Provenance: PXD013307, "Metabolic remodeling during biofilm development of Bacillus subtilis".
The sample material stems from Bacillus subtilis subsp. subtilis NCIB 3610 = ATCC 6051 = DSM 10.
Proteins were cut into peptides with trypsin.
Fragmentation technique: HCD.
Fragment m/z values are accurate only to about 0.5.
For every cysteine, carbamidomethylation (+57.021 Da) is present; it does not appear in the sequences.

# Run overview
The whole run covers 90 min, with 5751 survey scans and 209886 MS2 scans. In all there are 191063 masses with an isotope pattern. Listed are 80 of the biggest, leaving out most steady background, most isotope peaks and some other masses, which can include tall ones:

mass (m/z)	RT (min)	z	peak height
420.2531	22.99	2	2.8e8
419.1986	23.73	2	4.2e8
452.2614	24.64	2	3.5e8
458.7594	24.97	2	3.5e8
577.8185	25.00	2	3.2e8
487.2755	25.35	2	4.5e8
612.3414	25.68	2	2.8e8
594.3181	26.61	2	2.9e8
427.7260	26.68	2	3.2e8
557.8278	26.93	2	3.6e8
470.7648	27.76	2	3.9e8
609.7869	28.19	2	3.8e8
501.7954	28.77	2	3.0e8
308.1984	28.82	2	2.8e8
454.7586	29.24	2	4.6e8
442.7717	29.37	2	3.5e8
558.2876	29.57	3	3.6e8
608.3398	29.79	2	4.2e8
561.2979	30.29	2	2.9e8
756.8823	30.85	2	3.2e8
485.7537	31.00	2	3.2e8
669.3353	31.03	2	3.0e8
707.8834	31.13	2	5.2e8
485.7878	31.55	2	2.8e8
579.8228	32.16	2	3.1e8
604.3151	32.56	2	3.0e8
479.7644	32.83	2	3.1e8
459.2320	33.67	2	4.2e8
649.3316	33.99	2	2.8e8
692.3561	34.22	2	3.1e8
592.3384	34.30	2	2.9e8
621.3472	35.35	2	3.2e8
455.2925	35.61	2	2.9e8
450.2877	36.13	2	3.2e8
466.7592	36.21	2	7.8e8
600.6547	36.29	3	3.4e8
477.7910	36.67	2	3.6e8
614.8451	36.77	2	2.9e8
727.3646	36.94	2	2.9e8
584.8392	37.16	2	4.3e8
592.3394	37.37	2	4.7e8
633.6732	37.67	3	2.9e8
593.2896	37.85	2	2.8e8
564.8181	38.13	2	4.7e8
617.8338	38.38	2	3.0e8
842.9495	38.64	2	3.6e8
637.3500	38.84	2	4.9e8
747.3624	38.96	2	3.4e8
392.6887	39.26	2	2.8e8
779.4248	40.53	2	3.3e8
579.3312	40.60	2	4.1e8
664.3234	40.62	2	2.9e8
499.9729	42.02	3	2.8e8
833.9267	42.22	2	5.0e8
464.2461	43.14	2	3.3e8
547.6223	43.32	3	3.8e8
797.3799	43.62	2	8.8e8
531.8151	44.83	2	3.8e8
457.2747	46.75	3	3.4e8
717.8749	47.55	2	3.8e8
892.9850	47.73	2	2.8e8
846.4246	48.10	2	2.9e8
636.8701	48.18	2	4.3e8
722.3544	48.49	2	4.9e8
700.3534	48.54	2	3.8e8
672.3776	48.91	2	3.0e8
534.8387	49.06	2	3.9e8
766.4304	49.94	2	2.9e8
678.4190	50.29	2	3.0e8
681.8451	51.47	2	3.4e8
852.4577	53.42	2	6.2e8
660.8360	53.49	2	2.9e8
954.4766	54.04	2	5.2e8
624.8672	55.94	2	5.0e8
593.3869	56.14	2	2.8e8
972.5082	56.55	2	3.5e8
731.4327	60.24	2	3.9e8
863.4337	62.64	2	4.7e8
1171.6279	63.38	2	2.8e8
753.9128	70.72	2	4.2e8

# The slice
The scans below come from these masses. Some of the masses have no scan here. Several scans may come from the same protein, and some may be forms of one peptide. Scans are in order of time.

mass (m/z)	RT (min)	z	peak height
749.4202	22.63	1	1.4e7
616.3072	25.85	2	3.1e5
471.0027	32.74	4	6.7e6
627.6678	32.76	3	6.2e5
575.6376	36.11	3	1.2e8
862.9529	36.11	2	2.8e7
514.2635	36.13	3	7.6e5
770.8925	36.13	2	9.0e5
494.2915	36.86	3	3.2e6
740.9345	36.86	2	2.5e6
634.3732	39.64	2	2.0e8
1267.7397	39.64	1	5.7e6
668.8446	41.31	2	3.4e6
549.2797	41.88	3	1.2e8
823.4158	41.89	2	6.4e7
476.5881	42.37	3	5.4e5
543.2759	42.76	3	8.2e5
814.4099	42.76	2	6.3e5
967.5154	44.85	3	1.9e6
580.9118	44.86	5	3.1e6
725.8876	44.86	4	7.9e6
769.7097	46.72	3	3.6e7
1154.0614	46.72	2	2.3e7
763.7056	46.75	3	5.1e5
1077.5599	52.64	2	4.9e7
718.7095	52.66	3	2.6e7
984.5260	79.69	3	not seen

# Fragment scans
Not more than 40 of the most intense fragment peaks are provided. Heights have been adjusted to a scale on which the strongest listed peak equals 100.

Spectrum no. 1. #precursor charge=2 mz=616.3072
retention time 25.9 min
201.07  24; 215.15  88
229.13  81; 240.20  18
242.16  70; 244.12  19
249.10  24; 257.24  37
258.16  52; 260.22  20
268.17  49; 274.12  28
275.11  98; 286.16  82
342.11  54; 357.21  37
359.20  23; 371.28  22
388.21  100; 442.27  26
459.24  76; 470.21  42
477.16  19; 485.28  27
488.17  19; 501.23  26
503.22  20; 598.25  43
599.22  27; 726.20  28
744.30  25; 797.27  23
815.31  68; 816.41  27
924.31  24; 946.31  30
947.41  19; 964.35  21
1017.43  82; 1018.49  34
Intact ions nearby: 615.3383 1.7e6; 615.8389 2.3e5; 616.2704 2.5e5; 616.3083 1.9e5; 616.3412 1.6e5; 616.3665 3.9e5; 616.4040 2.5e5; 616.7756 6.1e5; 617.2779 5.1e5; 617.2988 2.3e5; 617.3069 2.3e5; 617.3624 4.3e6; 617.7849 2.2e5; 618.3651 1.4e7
Assigned peaks: 215.15 b2; 258.16 a3; 268.17 b3-H2O; 286.16 b3; 442.27 y4-NH3; 459.24 y4; 470.21 b5-H2O; 488.17 b5; 744.30 y7; 797.27 y8-H2O; 815.31 y8; 816.41 y8 13C; 946.31 y9; 947.41 y9 13C; 1017.43 y10; 1018.49 y10 13C
Plausible peptides:
- TIAMAST[Dehydrated]DGVQR | long shot
- TIAMAS[Dehydrated]TDGVQR | long shot
- TIAMASTD[Dehydrated]GVQR | long shot
These differ only in where the modification sits.

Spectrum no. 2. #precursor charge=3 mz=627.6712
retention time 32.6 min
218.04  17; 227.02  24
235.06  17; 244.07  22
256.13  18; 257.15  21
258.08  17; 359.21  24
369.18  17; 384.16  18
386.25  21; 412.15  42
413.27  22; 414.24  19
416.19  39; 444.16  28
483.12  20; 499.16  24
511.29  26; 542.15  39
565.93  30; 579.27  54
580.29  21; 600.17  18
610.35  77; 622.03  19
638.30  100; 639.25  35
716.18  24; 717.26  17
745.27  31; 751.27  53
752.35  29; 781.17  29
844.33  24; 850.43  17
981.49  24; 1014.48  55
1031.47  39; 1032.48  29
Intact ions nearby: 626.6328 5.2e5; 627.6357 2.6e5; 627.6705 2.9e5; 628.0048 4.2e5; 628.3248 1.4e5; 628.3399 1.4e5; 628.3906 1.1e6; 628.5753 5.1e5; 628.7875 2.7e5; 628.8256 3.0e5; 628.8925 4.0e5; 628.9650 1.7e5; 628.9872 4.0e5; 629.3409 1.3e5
Assigned peaks: 384.16 a4; 412.15 b4; 416.19 y4; 565.93 y10^2; 579.27 y5; 580.29 y5 13C; 610.35 a6; 638.30 b6; 639.25 b6 13C; 716.18 y6; 751.27 b7; 752.35 b7 13C; 850.43 b8; 1031.47 y9; 1032.48 y9 13C
Plausible peptides:
- RALAPEIVGEEHYAVAR | very likely

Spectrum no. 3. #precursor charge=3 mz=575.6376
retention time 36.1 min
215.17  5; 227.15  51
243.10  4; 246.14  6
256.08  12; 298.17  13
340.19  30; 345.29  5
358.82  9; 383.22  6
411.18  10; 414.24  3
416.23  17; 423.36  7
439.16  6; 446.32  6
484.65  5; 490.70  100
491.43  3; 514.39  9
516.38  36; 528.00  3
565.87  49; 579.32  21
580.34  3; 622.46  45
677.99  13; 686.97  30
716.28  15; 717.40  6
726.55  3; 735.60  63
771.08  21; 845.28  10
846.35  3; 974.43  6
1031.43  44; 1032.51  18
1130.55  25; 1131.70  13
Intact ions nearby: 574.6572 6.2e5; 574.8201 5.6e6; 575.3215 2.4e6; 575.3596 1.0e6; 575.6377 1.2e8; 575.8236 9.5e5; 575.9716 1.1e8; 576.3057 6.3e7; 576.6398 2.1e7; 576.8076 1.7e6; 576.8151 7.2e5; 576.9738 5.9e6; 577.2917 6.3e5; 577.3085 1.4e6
Relative to scan 2, the neutral mass is about 156.10 Da lighter. The peaks in common include scan 2's y4, y5, y6, y9 and y10^2. Shifted by that mass: that scan's b4 to 256.08 (b3 here).
Assigned peaks: 246.14 y2; 256.08 b3; 298.17 b6^2; 345.29 y3; 358.82 y6^2; 416.23 y4; 423.36 y7^2; 490.70 y13^3; 514.39 y14^3; 516.38 y9^2; 565.87 y10^2; 579.32 y5; 580.34 y5 13C; 622.46 y11^2; 677.99 y12-H2O^2; 686.97 y12^2; 716.28 y6; 717.40 y6 13C; 726.55 y13-H2O^2; 735.60 y13^2; 771.08 y14^2; 845.28 y7; 846.35 y7 13C; 974.43 y8; 1031.43 y9; 1032.51 y9 13C; 1130.55 y10; 1131.70 y10 13C
Plausible peptides:
- ALAPEIVGEEHYAVAR | near certain

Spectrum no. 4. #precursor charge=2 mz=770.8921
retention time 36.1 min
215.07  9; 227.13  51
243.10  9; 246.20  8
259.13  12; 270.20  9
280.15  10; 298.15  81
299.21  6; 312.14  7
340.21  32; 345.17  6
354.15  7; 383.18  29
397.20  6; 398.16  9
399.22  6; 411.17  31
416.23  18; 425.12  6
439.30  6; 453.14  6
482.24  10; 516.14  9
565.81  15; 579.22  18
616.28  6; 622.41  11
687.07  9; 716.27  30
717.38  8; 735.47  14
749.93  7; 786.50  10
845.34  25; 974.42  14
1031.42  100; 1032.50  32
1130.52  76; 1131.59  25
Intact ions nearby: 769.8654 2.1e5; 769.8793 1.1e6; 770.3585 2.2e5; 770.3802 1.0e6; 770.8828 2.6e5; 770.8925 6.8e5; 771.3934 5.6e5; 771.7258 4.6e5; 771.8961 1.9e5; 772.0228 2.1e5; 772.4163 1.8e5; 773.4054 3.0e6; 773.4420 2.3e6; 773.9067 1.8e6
Relative to scan 3, this peptide measures about 184.12 Da lighter. The two peak together, so the shorter may have broken off the longer in the ion source. Shared peaks include scan 3's y8, y9, y9^2, y10, y10^2, y11^2, y12^2 and y13^2.
Assigned peaks: 246.20 y2; 270.20 a3; 280.15 b3-H2O; 298.15 b3; 345.17 y3; 383.18 a4; 398.16 y4-H2O; 411.17 b4; 416.23 y4; 482.24 a5; 516.14 y9^2; 565.81 y10^2; 579.22 y5; 622.41 y11^2; 687.07 y12^2; 716.27 y6; 717.38 y6 13C; 735.47 y13^2; 845.34 y7; 974.42 y8; 1031.42 y9; 1032.50 y9 13C; 1130.52 y10; 1131.59 y10 13C
Plausible peptides:
- APEIVGEEHYAVAR | near certain

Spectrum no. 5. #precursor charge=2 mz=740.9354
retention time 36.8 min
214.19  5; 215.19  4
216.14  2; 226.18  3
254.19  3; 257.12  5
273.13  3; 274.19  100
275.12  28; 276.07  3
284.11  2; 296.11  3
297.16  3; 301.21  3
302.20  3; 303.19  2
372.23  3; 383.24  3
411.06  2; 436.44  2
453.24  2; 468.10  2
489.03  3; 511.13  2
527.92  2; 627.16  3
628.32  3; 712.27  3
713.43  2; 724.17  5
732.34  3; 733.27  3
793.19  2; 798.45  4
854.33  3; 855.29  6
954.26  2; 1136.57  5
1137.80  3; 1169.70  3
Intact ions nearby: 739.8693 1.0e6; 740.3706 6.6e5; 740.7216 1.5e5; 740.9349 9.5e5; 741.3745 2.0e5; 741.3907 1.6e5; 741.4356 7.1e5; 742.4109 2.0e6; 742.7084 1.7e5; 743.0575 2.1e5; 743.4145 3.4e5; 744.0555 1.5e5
Assigned peaks: 214.19 b2; 257.12 y2-NH3; 274.19 y2; 296.11 b3-NH3; 383.24 b4-NH3; 511.13 b5-NH3; 627.16 b6; 854.33 y8
Plausible peptides:
- GRVSQVLGPVVDVR | very likely

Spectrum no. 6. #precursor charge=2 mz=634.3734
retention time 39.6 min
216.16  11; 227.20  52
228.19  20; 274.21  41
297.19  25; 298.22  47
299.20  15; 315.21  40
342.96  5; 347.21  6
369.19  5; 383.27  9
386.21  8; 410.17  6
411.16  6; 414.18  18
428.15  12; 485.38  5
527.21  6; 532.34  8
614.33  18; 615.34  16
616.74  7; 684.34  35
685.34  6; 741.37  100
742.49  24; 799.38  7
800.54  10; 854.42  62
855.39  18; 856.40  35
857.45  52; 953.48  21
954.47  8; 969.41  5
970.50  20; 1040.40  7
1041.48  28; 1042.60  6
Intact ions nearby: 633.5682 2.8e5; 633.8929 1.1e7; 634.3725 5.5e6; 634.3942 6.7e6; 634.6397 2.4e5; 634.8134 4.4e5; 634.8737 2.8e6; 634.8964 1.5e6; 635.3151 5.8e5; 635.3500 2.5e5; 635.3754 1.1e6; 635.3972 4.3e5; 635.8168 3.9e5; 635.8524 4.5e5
Against scan 5, this peptide measures about 213.12 Da lighter. Shared peaks include that scan's y2 and y8. Shifted by that mass: that scan's b6 to 414.18 (b4 here).
Assigned peaks: 274.21 y2; 297.19 b3-H2O; 315.21 b3; 386.21 a4; 414.18 b4; 527.21 b5; 532.34 y10-H2O^2; 684.34 y6; 685.34 y6 13C; 741.37 y7; 742.49 y7 13C; 854.42 y8; 855.39 y8 13C; 953.48 y9; 954.47 y9 13C
Plausible peptides:
- VSQVLGPVVDVR | very likely

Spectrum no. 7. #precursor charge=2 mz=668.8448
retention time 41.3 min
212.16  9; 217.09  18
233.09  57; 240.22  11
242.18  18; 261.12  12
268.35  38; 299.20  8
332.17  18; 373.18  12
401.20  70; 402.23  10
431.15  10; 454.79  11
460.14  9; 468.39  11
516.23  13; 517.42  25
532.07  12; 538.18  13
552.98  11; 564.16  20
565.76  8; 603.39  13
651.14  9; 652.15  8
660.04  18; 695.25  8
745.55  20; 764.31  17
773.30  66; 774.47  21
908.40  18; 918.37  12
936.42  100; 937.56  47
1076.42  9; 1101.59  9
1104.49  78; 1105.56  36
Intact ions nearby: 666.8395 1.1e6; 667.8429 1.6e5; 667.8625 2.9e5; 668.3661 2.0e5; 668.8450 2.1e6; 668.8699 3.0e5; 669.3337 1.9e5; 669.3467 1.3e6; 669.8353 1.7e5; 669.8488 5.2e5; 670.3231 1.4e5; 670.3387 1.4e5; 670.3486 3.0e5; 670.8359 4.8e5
Assigned peaks: 233.09 y2; 242.18 b2; 401.20 y4; 402.23 y4 13C; 517.42 b9^2; 552.98 b10^2; 564.16 y5; 603.39 b5; 773.30 b7; 774.47 b7 13C; 908.40 a8; 918.37 b8-H2O; 936.42 b8; 937.56 b8 13C; 1104.49 b10; 1105.56 b10 13C
Plausible peptides:
- KLTEMGIYPAVD | near certain

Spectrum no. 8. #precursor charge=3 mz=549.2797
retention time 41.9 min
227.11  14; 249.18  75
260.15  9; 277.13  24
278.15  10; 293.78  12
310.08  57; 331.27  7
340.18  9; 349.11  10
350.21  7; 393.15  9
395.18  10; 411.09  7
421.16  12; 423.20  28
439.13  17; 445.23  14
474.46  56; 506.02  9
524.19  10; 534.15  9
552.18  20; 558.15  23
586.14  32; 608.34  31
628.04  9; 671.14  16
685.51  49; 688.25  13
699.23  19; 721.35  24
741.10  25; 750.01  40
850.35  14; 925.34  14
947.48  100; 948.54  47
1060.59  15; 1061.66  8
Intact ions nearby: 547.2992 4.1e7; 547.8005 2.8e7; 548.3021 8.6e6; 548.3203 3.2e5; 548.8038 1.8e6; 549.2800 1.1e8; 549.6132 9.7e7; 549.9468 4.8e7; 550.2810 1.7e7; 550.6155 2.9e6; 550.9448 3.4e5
Assigned peaks: 249.18 a2; 260.15 y2; 277.13 b2; 293.78 b5^2; 331.27 y3; 421.16 a4; 445.23 y4; 474.46 y8^2; 558.15 a5; 586.14 b5; 608.34 y5; 628.04 y11^2; 685.51 y12^2; 699.23 b6; 721.35 y6; 750.01 y13^2; 850.35 y7; 925.34 b8; 947.48 y8; 948.54 y8 13C; 1060.59 y9; 1061.66 y9 13C
Plausible peptides:
- FEDGHLPEIYNAIK | near certain

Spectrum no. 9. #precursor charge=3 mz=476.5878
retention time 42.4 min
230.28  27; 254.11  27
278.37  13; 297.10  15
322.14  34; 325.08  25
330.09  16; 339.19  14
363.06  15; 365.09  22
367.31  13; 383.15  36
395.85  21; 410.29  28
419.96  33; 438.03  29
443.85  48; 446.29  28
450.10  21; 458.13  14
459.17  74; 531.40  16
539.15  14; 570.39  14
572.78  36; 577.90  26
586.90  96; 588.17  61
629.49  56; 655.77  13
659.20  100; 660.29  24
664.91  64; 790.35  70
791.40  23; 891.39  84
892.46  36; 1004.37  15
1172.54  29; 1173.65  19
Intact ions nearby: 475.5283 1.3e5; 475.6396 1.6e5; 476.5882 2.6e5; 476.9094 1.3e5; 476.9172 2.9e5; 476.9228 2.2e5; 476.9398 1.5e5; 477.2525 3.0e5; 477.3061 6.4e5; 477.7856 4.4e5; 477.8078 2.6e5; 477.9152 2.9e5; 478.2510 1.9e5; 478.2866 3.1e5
Assigned peaks: 230.28 y3^2; 322.14 y2; 339.19 a4; 367.31 b4; 395.85 y6^2; 419.96 y11^3; 443.85 y12^3; 446.29 y7^2; 459.17 y3; 531.40 y9^2; 572.78 y10^2; 588.17 y4; 629.49 y11^2; 655.77 y12-H2O^2; 659.20 y5; 660.29 y5 13C; 664.91 y12^2; 790.35 y6; 791.40 y6 13C; 891.39 y7; 892.46 y7 13C; 1004.37 y8
Plausible peptides:
- VALT[Dehydrated]GLTMAEHFR | very likely

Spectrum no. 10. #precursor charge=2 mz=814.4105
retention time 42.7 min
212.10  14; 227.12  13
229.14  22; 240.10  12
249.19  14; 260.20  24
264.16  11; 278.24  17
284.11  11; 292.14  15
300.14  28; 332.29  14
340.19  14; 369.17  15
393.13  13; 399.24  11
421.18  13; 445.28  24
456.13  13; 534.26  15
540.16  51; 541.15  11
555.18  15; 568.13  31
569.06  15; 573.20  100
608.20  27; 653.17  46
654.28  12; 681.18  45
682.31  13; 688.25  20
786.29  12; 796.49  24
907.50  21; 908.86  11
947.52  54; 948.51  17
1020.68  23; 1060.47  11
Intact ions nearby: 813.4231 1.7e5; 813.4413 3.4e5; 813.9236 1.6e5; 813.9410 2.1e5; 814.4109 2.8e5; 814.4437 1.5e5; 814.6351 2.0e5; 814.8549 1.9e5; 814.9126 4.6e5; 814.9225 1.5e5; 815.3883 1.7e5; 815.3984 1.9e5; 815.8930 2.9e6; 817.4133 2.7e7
Assigned peaks: 249.19 a2; 260.20 y2; 445.28 y4; 540.16 a5; 568.13 b5; 569.06 b5 13C; 608.20 y5; 653.17 a6; 681.18 b6; 682.31 b6 13C; 907.50 b8; 947.52 y8; 948.51 y8 13C; 1060.47 y9
Plausible peptides:
- FED[Dehydrated]GHLPEIYNAIK | long shot
- FE[Dehydrated]DGHLPEIYNAIK | long shot
These differ only in where the modification sits.

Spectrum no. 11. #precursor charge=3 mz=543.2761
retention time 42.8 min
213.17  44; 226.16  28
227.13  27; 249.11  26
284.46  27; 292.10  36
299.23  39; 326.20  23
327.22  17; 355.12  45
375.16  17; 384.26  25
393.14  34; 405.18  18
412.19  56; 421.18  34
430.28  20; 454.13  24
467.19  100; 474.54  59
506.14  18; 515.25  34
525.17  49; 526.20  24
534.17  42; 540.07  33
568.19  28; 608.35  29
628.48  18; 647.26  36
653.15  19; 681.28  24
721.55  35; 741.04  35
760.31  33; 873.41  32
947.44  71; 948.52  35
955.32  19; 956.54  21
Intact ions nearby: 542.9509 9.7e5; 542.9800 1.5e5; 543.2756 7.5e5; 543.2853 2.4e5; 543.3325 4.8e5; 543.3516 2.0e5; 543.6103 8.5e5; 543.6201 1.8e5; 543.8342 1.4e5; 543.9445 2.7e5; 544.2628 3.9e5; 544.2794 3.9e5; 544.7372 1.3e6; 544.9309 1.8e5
Assigned peaks: 249.11 a2; 284.46 b5^2; 454.13 b8^2; 474.54 y8^2; 568.19 b5; 608.35 y5; 681.28 b6; 721.55 y6; 741.04 y13^2; 947.44 y8; 948.52 y8 13C
Plausible peptides:
- FED[Dehydrated]GHLPEIYNAIK | long shot
- FE[Dehydrated]DGHLPEIYNAIK | long shot
These differ only in where the modification sits.

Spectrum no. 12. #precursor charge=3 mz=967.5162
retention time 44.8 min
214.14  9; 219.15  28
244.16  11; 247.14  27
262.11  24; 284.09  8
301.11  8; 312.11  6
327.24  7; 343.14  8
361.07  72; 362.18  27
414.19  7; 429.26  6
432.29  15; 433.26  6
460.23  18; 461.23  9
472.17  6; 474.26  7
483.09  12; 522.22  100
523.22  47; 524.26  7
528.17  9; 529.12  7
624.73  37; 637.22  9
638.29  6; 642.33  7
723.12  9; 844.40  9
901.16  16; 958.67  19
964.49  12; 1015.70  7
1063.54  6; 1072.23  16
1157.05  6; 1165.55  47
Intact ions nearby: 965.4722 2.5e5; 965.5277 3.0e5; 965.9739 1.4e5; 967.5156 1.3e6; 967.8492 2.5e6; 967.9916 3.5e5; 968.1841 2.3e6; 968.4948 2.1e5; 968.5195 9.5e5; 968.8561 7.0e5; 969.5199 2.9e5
Assigned peaks: 219.15 a2; 247.14 b2; 262.11 y4^2; 312.11 y2; 343.14 b3-H2O; 361.07 b3; 460.23 b4; 522.22 y4; 523.22 y4 13C; 624.73 y11^2; 637.22 y5; 844.40 y15^2; 964.49 y8
Plausible peptides:
- VFNVLGENIDLNEPVPADAKKDPIHR | very likely

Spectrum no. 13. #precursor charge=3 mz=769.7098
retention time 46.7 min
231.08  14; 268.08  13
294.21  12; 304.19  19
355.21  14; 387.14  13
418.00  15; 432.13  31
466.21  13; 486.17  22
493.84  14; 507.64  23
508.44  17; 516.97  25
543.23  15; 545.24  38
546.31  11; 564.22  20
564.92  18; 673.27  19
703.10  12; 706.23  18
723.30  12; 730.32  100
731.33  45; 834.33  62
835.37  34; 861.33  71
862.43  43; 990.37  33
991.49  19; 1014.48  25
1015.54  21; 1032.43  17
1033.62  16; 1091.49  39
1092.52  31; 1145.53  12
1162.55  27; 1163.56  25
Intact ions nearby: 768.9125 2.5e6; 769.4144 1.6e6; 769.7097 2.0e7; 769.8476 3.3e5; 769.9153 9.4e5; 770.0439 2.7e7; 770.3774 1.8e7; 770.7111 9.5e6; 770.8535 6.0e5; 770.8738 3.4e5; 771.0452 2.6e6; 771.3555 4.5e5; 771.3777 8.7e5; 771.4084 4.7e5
Assigned peaks: 304.19 y2; 387.14 b4; 432.13 y3; 466.21 b9^2; 486.17 b5; 507.64 b10-H2O^2; 516.97 b10^2; 543.23 b6; 545.24 y4; 546.31 y4 13C; 564.22 b11-H2O^2; 673.27 y5; 706.23 b7; 730.32 y6; 731.33 y6 13C; 834.33 b8; 835.37 b8 13C; 861.33 y7; 862.43 y7 13C; 990.37 y8; 991.49 y8 13C; 1032.43 b10; 1091.49 y9; 1092.52 y9 13C; 1145.53 b11; 1162.55 y10; 1163.56 y10 13C
Plausible peptides:
- MPSAVGYQPTLATEMGQLQER | near certain

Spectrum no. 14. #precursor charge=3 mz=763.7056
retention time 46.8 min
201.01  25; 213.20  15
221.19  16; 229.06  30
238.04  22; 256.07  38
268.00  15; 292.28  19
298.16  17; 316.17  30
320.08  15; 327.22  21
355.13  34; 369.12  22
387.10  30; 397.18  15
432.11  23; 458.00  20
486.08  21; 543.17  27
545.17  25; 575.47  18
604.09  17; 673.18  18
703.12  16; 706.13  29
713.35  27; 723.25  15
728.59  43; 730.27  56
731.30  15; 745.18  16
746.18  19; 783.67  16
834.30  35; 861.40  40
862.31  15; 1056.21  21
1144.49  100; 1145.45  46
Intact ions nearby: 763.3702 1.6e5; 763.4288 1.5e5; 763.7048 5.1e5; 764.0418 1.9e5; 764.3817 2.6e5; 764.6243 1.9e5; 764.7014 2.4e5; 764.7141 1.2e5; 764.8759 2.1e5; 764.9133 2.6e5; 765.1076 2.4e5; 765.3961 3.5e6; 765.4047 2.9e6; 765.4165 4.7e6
Relative to scan 13, this peptide measures about 18.01 Da lighter. Shared peaks include scan 13's b5, b6, b8, y3, y4, y5, y6 and y7. Shifted by that mass: that scan's y10 to 1144.49.
Assigned peaks: 201.01 a2; 229.06 b2; 316.17 b3; 369.12 b4-H2O; 387.10 b4; 432.11 y3; 486.08 b5; 543.17 b6; 545.17 y4; 673.18 y5; 713.35 y6-NH3; 728.59 y13^2; 730.27 y6; 731.30 y6 13C; 834.30 b8; 861.40 y7; 862.31 y7 13C; 1144.49 y10
Plausible peptides:
- MPSAVGYQPTLAT[Dehydrated]EMGQLQER | toss-up
- MPSAVGYQPTLATE[Dehydrated]MGQLQER | long shot
- MPSAVGYQPT[Dehydrated]LATEMGQLQER | long shot
These differ only in where the modification sits.

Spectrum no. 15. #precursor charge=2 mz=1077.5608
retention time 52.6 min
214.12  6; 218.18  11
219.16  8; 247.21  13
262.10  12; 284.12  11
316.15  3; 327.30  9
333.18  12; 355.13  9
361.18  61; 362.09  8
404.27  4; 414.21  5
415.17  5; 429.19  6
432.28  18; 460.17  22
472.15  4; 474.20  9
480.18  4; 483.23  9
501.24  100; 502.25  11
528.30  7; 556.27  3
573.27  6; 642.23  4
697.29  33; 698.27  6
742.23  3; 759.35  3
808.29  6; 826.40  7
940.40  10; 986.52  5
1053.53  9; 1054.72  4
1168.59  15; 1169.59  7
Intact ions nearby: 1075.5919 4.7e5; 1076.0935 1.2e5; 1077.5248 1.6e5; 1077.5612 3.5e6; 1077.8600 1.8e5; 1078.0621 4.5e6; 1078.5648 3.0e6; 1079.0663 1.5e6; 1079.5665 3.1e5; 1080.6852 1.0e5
Against scan 12, the neutral mass is about 746.42 Da lighter. Recurring here: that scan's b2, b3 and b4. Moved by the same mass: that scan's y8 to 218.18 (y2 here).
Assigned peaks: 218.18 y2; 247.21 b2; 316.15 y3-NH3; 333.18 y3 or a3; 361.18 b3; 362.09 b3 13C; 404.27 y4; 432.28 a4; 460.17 b4; 483.23 y5-H2O; 501.24 y5; 502.25 y5 13C; 556.27 b5-NH3; 573.27 b5; 697.29 y7; 698.27 y7 13C; 742.23 b7-NH3; 759.35 b7; 826.40 y8; 940.40 y9; 986.52 b9; 1053.53 y10; 1054.72 y10 13C; 1168.59 y11; 1169.59 y11 13C
Plausible peptides:
- VFNVLGENIDLNEPVPADAK | near certain

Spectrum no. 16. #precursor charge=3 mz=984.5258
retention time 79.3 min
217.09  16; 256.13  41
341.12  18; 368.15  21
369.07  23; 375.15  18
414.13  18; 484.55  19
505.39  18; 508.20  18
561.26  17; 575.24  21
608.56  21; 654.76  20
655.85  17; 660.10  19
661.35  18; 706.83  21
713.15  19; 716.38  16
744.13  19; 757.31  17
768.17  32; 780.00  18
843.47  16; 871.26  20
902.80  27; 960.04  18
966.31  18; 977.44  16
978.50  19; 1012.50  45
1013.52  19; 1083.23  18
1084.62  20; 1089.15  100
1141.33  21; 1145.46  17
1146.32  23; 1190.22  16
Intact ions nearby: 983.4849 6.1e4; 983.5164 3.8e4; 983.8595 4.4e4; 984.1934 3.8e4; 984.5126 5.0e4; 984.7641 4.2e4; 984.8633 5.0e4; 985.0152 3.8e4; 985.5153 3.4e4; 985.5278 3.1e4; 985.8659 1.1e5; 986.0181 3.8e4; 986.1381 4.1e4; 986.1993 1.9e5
Assigned peaks: 341.12 b3; 660.10 y12^2 or y6; 716.38 y13^2; 871.26 y23^3; 978.50 precursor-H2O^3
Plausible peptides:
- KDPIHRQAPSFDQLSTEVEILETGIK | toss-up

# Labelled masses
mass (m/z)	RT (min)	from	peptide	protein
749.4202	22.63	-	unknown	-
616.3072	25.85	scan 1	TIAMAST[Dehydrated]DGVQR (only a guess)	atpD, if the peptide is right
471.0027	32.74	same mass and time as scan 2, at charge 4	RALAPEIVGEEHYAVAR	atpD
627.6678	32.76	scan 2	RALAPEIVGEEHYAVAR	atpD
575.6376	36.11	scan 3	ALAPEIVGEEHYAVAR	atpD
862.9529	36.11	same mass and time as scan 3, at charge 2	ALAPEIVGEEHYAVAR	atpD
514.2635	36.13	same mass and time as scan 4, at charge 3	APEIVGEEHYAVAR	atpD
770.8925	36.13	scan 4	APEIVGEEHYAVAR	atpD
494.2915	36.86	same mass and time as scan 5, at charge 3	GRVSQVLGPVVDVR	atpD
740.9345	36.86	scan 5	GRVSQVLGPVVDVR	atpD
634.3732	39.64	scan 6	VSQVLGPVVDVR	atpD
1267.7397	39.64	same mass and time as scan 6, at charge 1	VSQVLGPVVDVR	atpD
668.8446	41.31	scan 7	KLTEMGIYPAVD	atpD
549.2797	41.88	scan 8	FEDGHLPEIYNAIK	atpD
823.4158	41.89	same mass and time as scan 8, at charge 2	FEDGHLPEIYNAIK	atpD
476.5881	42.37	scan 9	VALT[Dehydrated]GLTMAEHFR	atpD
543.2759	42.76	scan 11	FED[Dehydrated]GHLPEIYNAIK (only a guess)	atpD, if the peptide is right
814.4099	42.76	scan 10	FED[Dehydrated]GHLPEIYNAIK (only a guess)	atpD, if the peptide is right
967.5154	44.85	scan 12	VFNVLGENIDLNEPVPADAKKDPIHR	atpD
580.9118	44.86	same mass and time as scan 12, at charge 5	VFNVLGENIDLNEPVPADAKKDPIHR	atpD
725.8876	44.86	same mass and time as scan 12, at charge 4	VFNVLGENIDLNEPVPADAKKDPIHR	atpD
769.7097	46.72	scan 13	MPSAVGYQPTLATEMGQLQER	atpD
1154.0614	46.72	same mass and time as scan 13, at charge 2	MPSAVGYQPTLATEMGQLQER	atpD
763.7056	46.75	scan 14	MPSAVGYQPTLAT[Dehydrated]EMGQLQER (site uncertain)	atpD
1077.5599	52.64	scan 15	VFNVLGENIDLNEPVPADAK	atpD
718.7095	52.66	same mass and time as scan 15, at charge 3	VFNVLGENIDLNEPVPADAK	atpD
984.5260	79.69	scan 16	KDPIHRQAPSFDQLSTEVEILETGIK (only a guess)	atpD, if the peptide is right

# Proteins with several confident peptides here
- Scans 2, 3, 4, 5, 6, 7, 8, 9, 12, 13, 14 and 15: 11 peptides of ATP synthase subunit beta (atpD, P37809). These scans cover residues 4-31, 95-120, 228-240, 271-291, 334-345 and 352-368 of its 473 residues. Scans 1, 10, 11 and 16 may belong here too.